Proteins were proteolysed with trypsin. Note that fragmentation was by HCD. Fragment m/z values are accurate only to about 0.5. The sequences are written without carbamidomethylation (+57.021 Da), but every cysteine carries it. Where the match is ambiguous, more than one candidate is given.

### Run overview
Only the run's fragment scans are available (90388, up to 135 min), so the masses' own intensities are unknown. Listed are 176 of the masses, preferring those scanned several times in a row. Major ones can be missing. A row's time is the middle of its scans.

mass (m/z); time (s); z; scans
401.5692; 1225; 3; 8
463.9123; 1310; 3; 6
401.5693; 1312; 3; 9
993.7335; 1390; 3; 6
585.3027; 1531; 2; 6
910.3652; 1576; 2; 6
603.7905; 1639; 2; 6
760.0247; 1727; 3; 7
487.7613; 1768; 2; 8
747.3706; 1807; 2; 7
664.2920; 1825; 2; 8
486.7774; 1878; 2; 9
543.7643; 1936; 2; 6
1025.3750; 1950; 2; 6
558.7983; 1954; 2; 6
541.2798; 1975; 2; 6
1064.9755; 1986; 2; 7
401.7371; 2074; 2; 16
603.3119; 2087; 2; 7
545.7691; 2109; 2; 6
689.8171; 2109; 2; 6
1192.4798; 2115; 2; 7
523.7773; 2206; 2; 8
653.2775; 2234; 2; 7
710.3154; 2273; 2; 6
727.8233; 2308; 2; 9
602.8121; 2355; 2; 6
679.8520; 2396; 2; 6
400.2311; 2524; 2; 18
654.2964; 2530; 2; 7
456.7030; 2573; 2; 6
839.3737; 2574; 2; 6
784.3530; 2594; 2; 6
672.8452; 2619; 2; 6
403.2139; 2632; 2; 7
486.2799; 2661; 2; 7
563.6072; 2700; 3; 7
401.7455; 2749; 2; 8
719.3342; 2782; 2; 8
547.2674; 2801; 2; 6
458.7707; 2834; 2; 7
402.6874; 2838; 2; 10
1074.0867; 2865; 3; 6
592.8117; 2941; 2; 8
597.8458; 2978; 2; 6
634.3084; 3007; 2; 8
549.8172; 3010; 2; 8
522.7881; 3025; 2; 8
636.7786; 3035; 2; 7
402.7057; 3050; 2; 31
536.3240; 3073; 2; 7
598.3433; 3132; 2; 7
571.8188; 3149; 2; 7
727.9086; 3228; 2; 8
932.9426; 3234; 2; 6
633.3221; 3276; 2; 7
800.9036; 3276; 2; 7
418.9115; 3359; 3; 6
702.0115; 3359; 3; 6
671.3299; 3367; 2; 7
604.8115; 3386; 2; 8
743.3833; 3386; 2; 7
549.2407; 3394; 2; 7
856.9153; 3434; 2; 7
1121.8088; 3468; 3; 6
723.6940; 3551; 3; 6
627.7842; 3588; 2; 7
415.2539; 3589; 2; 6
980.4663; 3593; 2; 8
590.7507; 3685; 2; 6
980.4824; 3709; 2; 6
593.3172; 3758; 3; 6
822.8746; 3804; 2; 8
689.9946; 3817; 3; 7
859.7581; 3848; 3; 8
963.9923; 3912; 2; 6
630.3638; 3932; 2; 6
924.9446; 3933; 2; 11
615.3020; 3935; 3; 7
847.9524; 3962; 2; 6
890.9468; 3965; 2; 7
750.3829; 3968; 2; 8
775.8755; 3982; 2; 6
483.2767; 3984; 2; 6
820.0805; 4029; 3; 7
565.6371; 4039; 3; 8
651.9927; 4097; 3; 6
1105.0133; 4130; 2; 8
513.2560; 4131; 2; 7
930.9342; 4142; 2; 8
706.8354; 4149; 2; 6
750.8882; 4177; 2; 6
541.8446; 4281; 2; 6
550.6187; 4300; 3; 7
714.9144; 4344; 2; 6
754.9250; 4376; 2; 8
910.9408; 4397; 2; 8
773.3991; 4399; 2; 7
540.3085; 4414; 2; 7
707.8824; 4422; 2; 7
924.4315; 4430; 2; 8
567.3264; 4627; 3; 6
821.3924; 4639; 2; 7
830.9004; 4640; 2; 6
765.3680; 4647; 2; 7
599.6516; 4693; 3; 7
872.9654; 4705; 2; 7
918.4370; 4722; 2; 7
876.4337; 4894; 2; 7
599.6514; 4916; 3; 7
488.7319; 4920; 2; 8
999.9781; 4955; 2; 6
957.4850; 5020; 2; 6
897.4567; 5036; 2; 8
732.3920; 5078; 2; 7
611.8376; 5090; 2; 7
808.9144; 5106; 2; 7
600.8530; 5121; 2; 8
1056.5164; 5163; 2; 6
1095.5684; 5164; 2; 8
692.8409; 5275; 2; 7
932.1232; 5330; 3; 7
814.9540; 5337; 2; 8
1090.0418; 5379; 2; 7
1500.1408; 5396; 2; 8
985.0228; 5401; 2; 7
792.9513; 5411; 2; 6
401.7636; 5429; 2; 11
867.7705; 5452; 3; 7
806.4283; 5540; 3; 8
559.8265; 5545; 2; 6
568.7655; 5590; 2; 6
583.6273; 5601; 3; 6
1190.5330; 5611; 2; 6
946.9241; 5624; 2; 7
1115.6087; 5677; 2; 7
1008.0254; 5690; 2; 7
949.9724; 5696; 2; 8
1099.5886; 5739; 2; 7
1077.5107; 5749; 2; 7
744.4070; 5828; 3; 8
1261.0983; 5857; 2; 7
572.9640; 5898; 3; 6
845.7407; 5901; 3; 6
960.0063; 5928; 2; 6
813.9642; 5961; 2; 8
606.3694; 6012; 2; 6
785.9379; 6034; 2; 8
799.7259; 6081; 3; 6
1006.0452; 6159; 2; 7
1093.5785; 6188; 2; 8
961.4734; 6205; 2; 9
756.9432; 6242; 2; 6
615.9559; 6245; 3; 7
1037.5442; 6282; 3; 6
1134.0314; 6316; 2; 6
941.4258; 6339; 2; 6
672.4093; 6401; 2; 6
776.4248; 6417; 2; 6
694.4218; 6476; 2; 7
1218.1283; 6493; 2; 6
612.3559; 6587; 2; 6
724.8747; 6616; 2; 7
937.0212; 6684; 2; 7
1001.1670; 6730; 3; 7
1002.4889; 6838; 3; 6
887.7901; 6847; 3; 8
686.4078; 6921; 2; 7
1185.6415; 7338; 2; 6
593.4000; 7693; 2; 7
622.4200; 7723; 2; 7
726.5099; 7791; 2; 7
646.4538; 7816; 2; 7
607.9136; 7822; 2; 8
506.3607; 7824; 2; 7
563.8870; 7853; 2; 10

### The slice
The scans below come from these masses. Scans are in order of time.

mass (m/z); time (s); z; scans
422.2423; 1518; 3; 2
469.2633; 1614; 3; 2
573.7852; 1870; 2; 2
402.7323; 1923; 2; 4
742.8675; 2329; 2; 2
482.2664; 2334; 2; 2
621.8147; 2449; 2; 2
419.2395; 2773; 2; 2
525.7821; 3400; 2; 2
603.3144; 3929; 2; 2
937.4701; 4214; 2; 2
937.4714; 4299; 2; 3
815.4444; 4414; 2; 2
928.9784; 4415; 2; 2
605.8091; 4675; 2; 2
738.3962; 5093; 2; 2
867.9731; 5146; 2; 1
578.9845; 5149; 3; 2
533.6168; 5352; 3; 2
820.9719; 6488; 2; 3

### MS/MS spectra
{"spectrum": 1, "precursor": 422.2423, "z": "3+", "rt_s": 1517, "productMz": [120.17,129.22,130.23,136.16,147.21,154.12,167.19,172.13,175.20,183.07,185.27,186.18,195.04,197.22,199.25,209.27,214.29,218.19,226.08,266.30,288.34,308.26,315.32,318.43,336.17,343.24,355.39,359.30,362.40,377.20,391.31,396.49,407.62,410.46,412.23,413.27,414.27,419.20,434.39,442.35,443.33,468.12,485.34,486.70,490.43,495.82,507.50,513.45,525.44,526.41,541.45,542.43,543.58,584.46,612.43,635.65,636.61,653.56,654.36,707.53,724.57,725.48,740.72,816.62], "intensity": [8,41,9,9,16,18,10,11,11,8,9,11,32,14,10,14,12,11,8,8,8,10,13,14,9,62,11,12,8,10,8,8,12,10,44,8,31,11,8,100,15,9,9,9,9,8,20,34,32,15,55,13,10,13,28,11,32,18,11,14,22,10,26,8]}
Putative IDs:
1. RGEVVAQIGHAK 99%
Fragment matches:
ion	m/z
b_4	442.35
b_3	343.24
b_5	541.45
y_4 or y_8++	412.23
a_1 or y_1-H2O	129.22
a_5	513.45
y_5	525.44
b_6	612.43
y_7	724.57
y_6	653.56
y_1	147.21
b_4 iso1	443.33
b_2-NH3	197.22
y_7-NH3	707.53
b_5 iso1	542.43
a_3	315.32
b_2	214.29
y_3	355.39
y_2	218.19
a_2	186.18
y_7 iso1	725.48

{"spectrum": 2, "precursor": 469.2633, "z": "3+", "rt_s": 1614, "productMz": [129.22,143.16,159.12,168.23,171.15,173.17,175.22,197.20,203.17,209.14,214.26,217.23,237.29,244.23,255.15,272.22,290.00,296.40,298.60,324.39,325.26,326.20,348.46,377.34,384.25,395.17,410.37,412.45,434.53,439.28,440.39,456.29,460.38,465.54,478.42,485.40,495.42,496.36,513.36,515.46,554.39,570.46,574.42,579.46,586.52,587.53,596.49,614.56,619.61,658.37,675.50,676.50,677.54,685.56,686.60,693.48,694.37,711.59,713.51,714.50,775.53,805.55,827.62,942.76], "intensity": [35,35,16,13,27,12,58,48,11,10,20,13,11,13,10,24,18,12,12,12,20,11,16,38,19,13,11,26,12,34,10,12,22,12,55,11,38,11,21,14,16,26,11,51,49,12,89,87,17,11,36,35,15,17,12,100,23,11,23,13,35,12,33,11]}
Putative IDs:
1. RGVVTTVNTTTTR 99%
Fragment matches:
ion	m/z
y_6	693.48
b_6-H2O or y_11++	596.49
b_6	614.56
y_1	175.22
y_4	478.42
y_5	579.46
b_2-NH3	197.20
y_3	377.34
b_5-H2O	495.42
a_1	129.22
b_8	827.62
b_4	412.45
b_7	713.51
y_6 iso1	694.37
y_4-H2O	460.38
b_5	513.36
b_2	214.26
b_7-H2O++	348.46
b_10++	515.46
b_7 iso1	714.50
a_5	485.40
b_5-H2O iso1	496.36

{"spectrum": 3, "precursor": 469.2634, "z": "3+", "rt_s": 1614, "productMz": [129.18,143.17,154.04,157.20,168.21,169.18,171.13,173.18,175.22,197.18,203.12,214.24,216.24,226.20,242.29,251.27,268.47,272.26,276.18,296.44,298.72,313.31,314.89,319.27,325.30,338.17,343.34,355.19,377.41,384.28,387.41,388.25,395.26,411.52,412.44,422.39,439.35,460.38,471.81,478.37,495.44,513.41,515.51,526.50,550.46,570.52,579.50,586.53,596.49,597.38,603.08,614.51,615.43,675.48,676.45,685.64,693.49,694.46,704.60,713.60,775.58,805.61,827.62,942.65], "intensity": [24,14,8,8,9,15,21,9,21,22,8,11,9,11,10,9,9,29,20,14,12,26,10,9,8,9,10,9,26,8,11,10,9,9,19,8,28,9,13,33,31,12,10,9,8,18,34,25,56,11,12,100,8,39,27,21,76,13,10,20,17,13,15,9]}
The same precursor as scan 2 and at about the same time. Recurring here: that scan's b_7, b_8, b_10++, y_1, y_3, y_4, y_5 and y_6.
Putative IDs:
1. RGVVTTVNTTTTR 99%
Fragment matches:
ion	m/z
b_6	614.51
y_6	693.49
b_6-H2O or y_11++	596.49
y_5	579.50
y_4	478.37
b_5-H2O	495.44
y_3	377.41
b_3	313.31
y_1	175.22
y_2	276.18
b_7	713.60
b_4	412.44
b_8	827.62
y_6 iso1	694.46
b_5	513.41
b_2	214.24
b_10++	515.51
y_4-H2O	460.38
b_6 iso1	615.43
y_1-H2O or b_3++	157.20
a_4	384.28

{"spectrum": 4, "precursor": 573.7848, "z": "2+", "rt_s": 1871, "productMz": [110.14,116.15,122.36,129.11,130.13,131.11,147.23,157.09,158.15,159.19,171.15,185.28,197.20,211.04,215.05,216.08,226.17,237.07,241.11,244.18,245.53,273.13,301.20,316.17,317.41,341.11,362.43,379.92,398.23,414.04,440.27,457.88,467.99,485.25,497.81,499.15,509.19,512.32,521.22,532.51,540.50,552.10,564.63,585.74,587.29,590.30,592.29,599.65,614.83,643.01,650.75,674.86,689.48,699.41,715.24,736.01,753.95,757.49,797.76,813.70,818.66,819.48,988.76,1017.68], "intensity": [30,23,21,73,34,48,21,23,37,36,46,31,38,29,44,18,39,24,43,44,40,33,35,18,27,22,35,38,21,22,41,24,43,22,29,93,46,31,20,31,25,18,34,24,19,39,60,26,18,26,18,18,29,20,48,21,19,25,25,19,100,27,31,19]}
Putative IDs:
1. SAGIEVEDAQK 98%
Fragment matches:
ion	m/z
y_7	818.66
y_1-H2O	129.11
a_2	131.11
b_5-H2O	440.27
y_5	590.30
parent-H2O++	564.63
y_9	988.76
y_6	689.48
y_7 iso1	819.48
y_1	147.23

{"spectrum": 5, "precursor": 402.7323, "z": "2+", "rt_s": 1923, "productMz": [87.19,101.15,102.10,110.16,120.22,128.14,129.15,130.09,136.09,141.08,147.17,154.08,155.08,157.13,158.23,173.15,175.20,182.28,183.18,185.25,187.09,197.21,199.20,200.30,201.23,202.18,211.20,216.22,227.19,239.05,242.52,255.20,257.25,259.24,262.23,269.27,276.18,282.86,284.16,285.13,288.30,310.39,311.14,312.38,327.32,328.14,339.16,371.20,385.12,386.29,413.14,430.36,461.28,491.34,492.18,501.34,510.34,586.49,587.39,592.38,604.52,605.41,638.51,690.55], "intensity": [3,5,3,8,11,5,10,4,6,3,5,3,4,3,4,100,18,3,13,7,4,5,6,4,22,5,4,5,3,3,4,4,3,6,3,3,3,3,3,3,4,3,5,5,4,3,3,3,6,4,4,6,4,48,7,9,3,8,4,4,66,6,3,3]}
Putative IDs:
1. SLLSQTR 90%
Fragment matches:
ion	m/z
a_2	173.15
y_5	604.52
y_4	491.34
b_2	201.23
y_1	175.20
b_2-H2O	183.18
a_5	501.34
y_5-H2O	586.49
y_4 iso1	492.18
y_2-NH3	259.24
y_5 iso1	605.41
y_2	276.18

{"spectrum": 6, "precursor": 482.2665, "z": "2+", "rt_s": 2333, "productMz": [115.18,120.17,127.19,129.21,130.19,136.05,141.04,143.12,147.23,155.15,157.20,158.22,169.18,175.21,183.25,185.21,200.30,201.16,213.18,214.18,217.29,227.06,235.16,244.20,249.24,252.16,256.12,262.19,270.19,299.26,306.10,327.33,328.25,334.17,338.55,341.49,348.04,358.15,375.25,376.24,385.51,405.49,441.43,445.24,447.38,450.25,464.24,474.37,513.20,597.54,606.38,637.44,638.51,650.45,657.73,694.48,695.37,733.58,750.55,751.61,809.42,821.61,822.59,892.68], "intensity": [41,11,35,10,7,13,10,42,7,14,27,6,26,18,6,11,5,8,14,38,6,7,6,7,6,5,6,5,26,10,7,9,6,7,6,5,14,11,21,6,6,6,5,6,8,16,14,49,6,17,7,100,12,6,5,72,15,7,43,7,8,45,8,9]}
Putative IDs:
1. AAALYVAER 99%
Fragment matches:
ion	m/z
y_5	637.44
y_4	474.37
y_7	821.61
y_6	750.55
b_2	143.12
a_2	115.18
b_3	214.18
y_1-H2O	157.20
y_3	375.25
y_1	175.21
immonium Y	136.05
y_5 iso1	638.51
a_4	299.26
y_8	892.68
b_4	327.33
y_7 iso1	822.59
y_6 iso1	751.61
y_3 iso1	376.24

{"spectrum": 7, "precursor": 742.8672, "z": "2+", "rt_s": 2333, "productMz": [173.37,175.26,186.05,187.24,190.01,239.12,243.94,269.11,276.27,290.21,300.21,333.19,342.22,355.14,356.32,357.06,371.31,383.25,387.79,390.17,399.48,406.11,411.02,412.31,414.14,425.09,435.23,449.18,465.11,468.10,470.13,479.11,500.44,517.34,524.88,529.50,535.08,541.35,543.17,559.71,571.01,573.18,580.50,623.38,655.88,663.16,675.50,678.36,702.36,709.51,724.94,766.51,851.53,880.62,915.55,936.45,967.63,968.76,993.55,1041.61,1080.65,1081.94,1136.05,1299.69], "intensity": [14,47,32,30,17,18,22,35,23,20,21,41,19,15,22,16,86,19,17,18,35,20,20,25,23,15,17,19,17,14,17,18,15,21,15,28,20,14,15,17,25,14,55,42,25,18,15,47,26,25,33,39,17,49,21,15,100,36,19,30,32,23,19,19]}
Putative IDs:
1. GQM(+15.99)GQSNGPAGLPVR 99%
Fragment matches:
ion	m/z
y_10	967.63
y_3	371.31
y_9	880.62
y_1	175.26
b_3	333.19
y_8	766.51
y_10 iso1	968.76
b_2	186.05
b_7-NH3	702.36
y_7	709.51
y_13	1299.69
b_4	390.17
y_5	541.35

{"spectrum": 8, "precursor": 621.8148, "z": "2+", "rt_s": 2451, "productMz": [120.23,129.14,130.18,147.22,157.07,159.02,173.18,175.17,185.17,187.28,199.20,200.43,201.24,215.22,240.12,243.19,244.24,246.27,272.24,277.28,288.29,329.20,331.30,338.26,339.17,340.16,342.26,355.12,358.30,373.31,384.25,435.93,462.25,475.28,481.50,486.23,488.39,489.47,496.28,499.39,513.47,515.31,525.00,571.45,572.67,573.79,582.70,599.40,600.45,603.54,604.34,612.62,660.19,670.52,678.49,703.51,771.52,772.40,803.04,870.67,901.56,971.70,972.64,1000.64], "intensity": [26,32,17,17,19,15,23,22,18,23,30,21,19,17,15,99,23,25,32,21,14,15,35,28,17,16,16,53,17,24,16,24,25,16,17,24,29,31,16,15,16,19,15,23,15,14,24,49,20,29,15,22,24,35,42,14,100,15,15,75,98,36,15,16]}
Putative IDs:
1. GDVTVTAHWTR 99%
Fragment matches:
ion	m/z
y_6	771.52
y_7	870.67
y_4	599.40
y_8	971.70
y_5	670.52
b_3	272.24
y_3	462.25
y_7++	435.93
b_4	373.31
b_2	173.18
y_1	175.17
y_4 iso1	600.45
y_6 iso1	772.40
y_8 iso1	972.64

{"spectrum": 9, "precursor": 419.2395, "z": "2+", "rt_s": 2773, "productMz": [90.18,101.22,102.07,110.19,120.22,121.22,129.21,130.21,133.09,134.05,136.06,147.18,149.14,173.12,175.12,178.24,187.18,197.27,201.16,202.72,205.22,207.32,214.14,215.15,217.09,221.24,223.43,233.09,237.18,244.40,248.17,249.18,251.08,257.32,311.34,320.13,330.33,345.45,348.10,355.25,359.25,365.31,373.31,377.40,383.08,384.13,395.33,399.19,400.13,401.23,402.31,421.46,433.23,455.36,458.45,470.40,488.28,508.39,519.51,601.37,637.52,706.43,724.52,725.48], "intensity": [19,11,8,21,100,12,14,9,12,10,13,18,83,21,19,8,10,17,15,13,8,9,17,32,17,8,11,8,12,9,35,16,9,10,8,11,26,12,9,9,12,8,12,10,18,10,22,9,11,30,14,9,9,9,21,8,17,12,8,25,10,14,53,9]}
Putative IDs:
1. LSEIFTK 99%
Fragment matches:
ion	m/z
immonium F	120.22
y_6	724.52
y_2	248.17
b_3	330.33
y_3	395.33
a_2	173.12
y_1	147.18
b_2	201.16
y_6-H2O	706.43
y_1-H2O	129.21
y_4	508.39
y_5	637.52
y_6 iso1	725.48

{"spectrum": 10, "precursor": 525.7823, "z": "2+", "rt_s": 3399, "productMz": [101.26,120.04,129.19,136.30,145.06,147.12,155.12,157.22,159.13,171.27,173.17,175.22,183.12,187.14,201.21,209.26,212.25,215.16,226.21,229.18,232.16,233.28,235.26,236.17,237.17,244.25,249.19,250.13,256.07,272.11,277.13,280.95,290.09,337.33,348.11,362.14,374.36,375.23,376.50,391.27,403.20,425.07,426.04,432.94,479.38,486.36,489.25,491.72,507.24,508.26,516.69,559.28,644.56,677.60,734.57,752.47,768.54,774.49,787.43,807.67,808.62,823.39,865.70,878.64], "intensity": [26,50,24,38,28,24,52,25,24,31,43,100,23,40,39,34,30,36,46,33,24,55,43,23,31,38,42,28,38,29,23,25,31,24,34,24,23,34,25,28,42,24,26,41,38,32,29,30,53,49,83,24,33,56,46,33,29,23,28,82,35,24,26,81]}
Putative IDs:
1. ATAYQLLDR 99%
Fragment matches:
ion	m/z
y_1	175.22
y_6	807.67
y_7	878.64
b_2-H2O	155.12
b_3-H2O	226.21
b_2	173.17
y_3	403.20
b_3	244.25
immonium Y	136.30
y_6 iso1	808.62
y_5	644.56
y_2	290.09
a_2	145.06
y_1-H2O	157.22

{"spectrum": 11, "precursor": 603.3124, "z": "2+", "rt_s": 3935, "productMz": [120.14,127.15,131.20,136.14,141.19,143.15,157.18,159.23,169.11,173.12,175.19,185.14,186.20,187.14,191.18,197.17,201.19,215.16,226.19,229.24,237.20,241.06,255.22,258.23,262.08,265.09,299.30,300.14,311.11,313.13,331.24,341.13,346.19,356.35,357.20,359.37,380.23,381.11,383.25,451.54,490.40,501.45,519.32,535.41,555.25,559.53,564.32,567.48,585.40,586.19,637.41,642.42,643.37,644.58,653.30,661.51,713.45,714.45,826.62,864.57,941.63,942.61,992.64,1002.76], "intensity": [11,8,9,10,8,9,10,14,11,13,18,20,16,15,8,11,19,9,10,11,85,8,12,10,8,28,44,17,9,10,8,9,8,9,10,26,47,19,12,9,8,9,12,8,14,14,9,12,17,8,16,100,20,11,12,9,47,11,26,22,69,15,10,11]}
Putative IDs:
1. TYDLAPADALR 99%
Fragment matches:
ion	m/z
y_6	642.42
a_2	237.20
y_9	941.63
y_7	713.45
b_3	380.23
b_2	265.09
y_3	359.37
y_8	826.62
y_1	175.19
y_9 iso1	942.61
y_1-H2O	157.18
immonium Y	136.14
b_6	661.51
b_5	564.32
b_6++	331.24

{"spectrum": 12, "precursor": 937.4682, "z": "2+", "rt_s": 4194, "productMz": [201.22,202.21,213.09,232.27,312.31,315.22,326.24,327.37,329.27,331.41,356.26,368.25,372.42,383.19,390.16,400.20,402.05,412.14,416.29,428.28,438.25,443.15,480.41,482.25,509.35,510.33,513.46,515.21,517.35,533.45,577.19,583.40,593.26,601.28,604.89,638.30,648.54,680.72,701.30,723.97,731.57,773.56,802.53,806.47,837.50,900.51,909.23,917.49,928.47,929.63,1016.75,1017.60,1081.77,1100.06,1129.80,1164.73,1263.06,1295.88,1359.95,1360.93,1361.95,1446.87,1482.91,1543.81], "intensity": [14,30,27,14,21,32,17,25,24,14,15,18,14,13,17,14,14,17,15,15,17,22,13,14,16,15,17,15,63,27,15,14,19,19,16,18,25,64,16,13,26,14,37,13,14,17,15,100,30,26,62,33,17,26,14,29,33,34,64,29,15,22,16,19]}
Putative IDs:
1. LSLNSPVM(+15.99)VN(+0.98)GVETSPGR 99%
Fragment matches:
ion	m/z
y_9	917.49
y_13	1359.95
y_13++	680.72
y_5	517.35
y_10	1016.75
y_8	802.53
y_10 iso1	1017.60
y_12	1263.06
parent-H2O++	928.47
y_13 iso1	1360.93
y_3	329.27
y_14	1446.87
y_3-NH3	312.31
y_15-NH3	1543.81
y_9-NH3	900.51
b_5	515.21
y_4	416.29
b_4	428.28
b_2	201.22
y_16++	837.50
y_2	232.27
b_11	1129.80
y_14++	723.97

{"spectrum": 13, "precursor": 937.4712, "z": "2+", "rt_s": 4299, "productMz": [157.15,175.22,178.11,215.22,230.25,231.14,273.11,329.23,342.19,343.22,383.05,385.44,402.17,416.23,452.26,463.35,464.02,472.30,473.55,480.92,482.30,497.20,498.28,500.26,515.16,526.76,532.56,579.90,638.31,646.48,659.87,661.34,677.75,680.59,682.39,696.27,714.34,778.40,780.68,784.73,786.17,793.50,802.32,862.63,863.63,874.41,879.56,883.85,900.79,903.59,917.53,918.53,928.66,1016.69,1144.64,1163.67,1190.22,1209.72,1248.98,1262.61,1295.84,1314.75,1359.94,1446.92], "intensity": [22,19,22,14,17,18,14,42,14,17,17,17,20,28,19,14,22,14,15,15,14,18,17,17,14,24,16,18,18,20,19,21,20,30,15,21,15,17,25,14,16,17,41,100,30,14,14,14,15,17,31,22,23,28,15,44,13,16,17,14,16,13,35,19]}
Same precursor as scan 12, but 2 min later. Shared peaks include scan 12's y_4, y_8, y_9, y_10, y_12, y_13, y_13++ and y_14.
Putative IDs:
1. LSLNSPVM(+15.99)VN(+0.98)GVETSPGR 99%
Fragment matches:
ion	m/z
y_11	1163.67
y_3	329.23
y_8	802.32
y_13	1359.94
y_9	917.53
y_13++	680.59
y_10	1016.69
y_4	416.23
parent-H2O++	928.66
y_1-H2O	157.15
y_9 iso1	918.53
y_6	646.48
y_14	1446.92
y_1	175.22
y_12	1262.61
b_5	515.16
y_2-NH3	215.22

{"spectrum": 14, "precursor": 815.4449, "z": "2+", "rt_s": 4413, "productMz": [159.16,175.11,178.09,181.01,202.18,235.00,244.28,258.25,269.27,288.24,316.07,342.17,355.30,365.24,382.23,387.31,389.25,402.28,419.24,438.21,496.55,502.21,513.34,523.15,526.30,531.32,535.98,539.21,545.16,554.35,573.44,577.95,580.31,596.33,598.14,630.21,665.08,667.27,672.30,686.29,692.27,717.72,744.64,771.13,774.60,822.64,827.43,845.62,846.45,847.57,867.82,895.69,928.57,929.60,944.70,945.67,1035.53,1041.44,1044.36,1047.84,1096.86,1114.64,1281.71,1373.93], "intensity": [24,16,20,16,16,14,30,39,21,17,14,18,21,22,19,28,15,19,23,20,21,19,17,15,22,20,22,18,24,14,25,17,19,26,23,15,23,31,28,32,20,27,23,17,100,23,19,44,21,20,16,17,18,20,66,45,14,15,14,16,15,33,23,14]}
Putative IDs:
1. SAVEEGIVAGGGTTLLR 99%
Fragment matches:
ion	m/z
y_8	774.60
y_10	944.70
y_10 iso1	945.67
y_9	845.62
b_3	258.25
y_12	1114.64
b_4	387.31
b_6	573.44
b_2	159.16
y_9 iso1	846.45
y_2	288.24
y_1	175.11

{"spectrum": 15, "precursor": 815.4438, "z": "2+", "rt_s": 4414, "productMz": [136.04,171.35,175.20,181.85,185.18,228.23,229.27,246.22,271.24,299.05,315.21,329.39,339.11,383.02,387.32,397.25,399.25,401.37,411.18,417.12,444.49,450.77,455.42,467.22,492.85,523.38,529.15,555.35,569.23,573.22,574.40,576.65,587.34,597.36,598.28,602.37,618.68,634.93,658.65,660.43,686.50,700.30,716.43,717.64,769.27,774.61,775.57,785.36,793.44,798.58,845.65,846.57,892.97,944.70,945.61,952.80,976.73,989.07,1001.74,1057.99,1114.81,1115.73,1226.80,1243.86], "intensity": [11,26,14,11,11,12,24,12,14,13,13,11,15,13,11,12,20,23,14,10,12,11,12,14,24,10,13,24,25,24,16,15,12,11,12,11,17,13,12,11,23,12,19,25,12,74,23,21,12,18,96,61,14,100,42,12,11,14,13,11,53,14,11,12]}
Same precursor as scan 14 and at about the same time. Recurring here: that scan's b_4, y_1, y_8, y_9, y_10 and y_12.
Putative IDs:
1. SAVEEGIVAGGGTTLLR 99%
Fragment matches:
ion	m/z
y_10	944.70
y_9	845.65
y_8	774.61
y_9 iso1	846.57
y_12	1114.81
y_10 iso1	945.61
y_7	717.64
b_6-H2O	555.35
y_3	401.37
y_8 iso1	775.57
b_7	686.50
y_1	175.20
y_12 iso1	1115.73
y_13	1243.86
b_4	387.32
y_6	660.43
y_13-NH3	1226.80

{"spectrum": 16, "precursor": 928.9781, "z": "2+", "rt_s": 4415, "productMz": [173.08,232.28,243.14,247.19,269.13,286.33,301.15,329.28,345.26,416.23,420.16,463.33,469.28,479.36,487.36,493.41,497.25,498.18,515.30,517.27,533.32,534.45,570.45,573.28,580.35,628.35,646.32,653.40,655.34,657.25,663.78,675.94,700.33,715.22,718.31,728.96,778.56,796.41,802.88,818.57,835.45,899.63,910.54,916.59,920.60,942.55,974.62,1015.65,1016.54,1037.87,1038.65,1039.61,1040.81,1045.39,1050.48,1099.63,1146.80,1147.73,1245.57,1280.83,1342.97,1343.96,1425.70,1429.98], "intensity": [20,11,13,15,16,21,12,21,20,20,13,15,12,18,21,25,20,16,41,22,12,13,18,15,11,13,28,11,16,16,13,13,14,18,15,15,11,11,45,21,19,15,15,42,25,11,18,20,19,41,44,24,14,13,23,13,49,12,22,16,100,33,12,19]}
Against scan 12, the neutral mass is about 16.98 Da lighter. The peaks in common include scan 12's b_5, y_2, y_3, y_4 and y_5. Moved by the same mass: scan 12's y_13 to 1342.97, y_14 to 1429.98.
Putative IDs:
1. LSLNSPVMVNGVETSPGR 99%
Fragment matches:
ion	m/z
y_13	1342.97
y_11	1146.80
b_10-NH3	1038.65
y_9	916.59
b_5	515.30
y_13 iso1	1343.96
y_6	646.32
b_10-NH3 iso1	1039.61
y_5	517.27
y_12	1245.57
y_3	329.28
a_3	286.33
a_5	487.36
b_5-H2O	497.25
a_2	173.08
y_4	416.23
y_10	1015.65
y_14	1429.98
y_6-H2O	628.35
y_11 iso1	1147.73
y_2	232.28

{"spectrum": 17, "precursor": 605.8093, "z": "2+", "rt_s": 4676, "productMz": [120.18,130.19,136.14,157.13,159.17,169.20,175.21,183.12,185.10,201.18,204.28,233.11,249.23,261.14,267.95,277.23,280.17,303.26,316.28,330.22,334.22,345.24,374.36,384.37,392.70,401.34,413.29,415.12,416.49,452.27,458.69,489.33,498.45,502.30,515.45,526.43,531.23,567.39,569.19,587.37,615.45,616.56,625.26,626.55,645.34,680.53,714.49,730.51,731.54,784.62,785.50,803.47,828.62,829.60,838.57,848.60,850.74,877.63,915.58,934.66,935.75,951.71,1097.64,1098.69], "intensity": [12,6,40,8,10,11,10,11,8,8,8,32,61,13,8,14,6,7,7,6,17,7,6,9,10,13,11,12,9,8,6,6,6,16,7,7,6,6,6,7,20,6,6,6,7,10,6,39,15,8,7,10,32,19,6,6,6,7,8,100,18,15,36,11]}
Putative IDs:
1. IYGFDITPER 99%
Fragment matches:
ion	m/z
y_8	934.66
a_2	249.23
immonium Y	136.14
y_6	730.51
y_9	1097.64
y_5	615.45
y_8 iso1	935.75
b_3	334.22
y_4	502.30
y_6 iso1	731.54
b_2	277.23
y_3	401.34
immonium F	120.18
y_9 iso1	1098.69
y_1	175.21
y_3-NH3	384.37
y_1-H2O	157.13
y_7	877.63
b_3-H2O	316.28
y_5 iso1	616.56

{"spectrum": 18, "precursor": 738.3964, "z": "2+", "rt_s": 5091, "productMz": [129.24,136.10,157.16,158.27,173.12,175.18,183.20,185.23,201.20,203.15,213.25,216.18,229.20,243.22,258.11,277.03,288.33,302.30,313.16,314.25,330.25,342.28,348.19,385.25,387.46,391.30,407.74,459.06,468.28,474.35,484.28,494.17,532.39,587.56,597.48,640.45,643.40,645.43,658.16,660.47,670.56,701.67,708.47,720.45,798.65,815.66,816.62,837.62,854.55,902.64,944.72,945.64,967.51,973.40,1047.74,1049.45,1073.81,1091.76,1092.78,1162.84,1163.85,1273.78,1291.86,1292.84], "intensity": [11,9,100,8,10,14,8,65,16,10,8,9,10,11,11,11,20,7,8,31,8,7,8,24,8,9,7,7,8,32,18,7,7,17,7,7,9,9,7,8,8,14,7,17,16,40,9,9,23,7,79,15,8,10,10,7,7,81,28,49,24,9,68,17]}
Putative IDs:
1. AIEAFENNLSVLR 99%
Fragment matches:
ion	m/z
a_2	157.16
y_9	1091.76
y_8	944.72
y_11	1291.86
b_2	185.23
y_10	1162.84
y_7	815.66
y_4	474.35
b_3	314.25
y_9 iso1	1092.78
b_4	385.25
y_10 iso1	1163.85
y_2	288.33
y_5	587.56
y_11 iso1	1292.84
y_7-NH3	798.65
y_8 iso1	945.64
y_1	175.18
y_6	701.67
y_7 iso1	816.62
b_6-H2O	643.40
y_11-H2O or a_12	1273.78
y_3	387.46
b_5	532.39
y_9-H2O	1073.81

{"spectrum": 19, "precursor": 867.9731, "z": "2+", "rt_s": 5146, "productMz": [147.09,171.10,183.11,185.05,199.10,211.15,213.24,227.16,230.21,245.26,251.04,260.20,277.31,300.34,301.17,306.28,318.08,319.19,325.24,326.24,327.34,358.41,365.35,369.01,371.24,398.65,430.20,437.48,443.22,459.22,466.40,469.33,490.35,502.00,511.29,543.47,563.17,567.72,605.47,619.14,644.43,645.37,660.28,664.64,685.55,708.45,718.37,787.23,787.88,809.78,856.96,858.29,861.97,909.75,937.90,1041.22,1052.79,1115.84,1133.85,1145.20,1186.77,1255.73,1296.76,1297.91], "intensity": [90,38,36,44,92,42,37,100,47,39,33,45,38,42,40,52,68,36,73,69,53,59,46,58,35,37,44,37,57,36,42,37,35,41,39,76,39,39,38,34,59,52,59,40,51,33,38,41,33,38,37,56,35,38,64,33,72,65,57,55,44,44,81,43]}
Putative IDs:
1. ILVIEDDHDIANVLR 90%
Fragment matches:
ion	m/z
b_2	227.16
y_11	1296.76
y_9	1052.79
y_6	685.55
y_11 iso1	1297.91
y_8++	469.33

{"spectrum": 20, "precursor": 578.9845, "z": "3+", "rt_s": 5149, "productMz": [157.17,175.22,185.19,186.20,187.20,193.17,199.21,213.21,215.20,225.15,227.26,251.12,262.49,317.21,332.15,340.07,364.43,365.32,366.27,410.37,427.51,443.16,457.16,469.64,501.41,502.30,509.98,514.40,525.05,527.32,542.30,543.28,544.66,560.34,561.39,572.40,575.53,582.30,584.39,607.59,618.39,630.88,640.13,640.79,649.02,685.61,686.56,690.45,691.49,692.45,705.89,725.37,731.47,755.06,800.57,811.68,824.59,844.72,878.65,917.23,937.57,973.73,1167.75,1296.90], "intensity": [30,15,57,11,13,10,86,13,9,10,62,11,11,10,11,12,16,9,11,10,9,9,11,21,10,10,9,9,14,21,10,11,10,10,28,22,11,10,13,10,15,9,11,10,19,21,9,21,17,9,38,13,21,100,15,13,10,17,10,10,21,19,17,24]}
The same neutral mass as scan 19, in a different charge state and at about the same time. Recurring here: that scan's b_2, y_6 and y_8++.
Putative IDs:
1. ILVIEDDHDIANVLR 99%
Fragment matches:
ion	m/z
y_13++	755.06
a_2	199.21
b_2	227.26
y_1-H2O	157.17
y_5	572.40
y_8++	469.64
y_8	937.57
y_6	685.61
y_11++	649.02
y_10	1167.75
y_7	800.57
y_1	175.22
y_10++	584.39
y_14++	811.68
y_10-H2O++	575.53
b_10++	582.30
y_4	501.41
y_6 iso1	686.56

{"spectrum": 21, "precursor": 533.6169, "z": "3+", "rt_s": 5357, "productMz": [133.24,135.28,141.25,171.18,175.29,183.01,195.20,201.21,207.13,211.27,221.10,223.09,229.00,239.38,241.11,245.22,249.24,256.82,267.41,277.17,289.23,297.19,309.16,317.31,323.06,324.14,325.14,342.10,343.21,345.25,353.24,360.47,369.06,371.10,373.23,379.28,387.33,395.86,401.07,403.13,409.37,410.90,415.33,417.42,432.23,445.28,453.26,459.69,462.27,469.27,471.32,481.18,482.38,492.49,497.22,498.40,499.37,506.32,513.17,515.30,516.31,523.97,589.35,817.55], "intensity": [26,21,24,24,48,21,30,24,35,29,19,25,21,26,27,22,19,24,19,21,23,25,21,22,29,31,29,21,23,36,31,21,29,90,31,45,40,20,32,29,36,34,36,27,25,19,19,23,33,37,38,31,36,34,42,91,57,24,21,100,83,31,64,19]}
Putative IDs:
1. AGHILPLDFEM(+15.99)LAR 98%
Fragment matches:
ion	m/z
b_6	589.35
y_1	175.29
b_4	379.28
b_8++	409.37
b_5	492.49
y_4	506.32
b_8	817.55

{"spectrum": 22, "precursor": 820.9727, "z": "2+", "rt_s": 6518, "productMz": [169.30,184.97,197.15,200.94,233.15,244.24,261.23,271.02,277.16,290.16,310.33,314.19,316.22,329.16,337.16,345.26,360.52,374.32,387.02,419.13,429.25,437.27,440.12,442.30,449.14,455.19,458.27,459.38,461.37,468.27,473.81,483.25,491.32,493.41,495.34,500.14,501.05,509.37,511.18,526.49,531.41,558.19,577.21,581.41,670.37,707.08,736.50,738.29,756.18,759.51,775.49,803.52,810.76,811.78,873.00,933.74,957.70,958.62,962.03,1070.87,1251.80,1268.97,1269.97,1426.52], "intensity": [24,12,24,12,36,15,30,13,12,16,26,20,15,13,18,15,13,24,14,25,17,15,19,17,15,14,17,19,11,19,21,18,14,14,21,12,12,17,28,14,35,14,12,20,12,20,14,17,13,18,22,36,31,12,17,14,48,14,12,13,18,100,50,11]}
Putative IDs:
1. LAQEEIFGPVVAVLR 90%
Fragment matches:
ion	m/z
y_9	957.70
y_8	810.76
b_4	442.30
y_4	458.27
y_9 iso1	958.62
y_7-NH3	736.50
y_3	387.02
y_10	1070.87
b_2	184.97
y_8 iso1	811.78

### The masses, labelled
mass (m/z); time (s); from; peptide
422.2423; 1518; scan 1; RGEVVAQIGHAK
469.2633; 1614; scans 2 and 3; RGVVTTVNTTTTR
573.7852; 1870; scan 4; SAGIEVEDAQK
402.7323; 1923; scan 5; SLLSQTR
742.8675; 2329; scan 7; GQM(+15.99)GQSNGPAGLPVR
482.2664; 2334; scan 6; AAALYVAER
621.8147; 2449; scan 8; GDVTVTAHWTR
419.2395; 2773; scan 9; LSEIFTK
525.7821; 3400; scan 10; ATAYQLLDR
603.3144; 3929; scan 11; TYDLAPADALR
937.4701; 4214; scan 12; LSLNSPVM(+15.99)VN(+0.98)GVETSPGR
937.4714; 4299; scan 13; LSLNSPVM(+15.99)VN(+0.98)GVETSPGR
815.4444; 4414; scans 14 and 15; SAVEEGIVAGGGTTLLR
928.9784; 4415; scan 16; LSLNSPVMVNGVETSPGR
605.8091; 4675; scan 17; IYGFDITPER
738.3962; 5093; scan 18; AIEAFENNLSVLR
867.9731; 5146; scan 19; ILVIEDDHDIANVLR
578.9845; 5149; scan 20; ILVIEDDHDIANVLR
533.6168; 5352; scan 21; AGHILPLDFEM(+15.99)LAR
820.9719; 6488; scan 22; LAQEEIFGPVVAVLR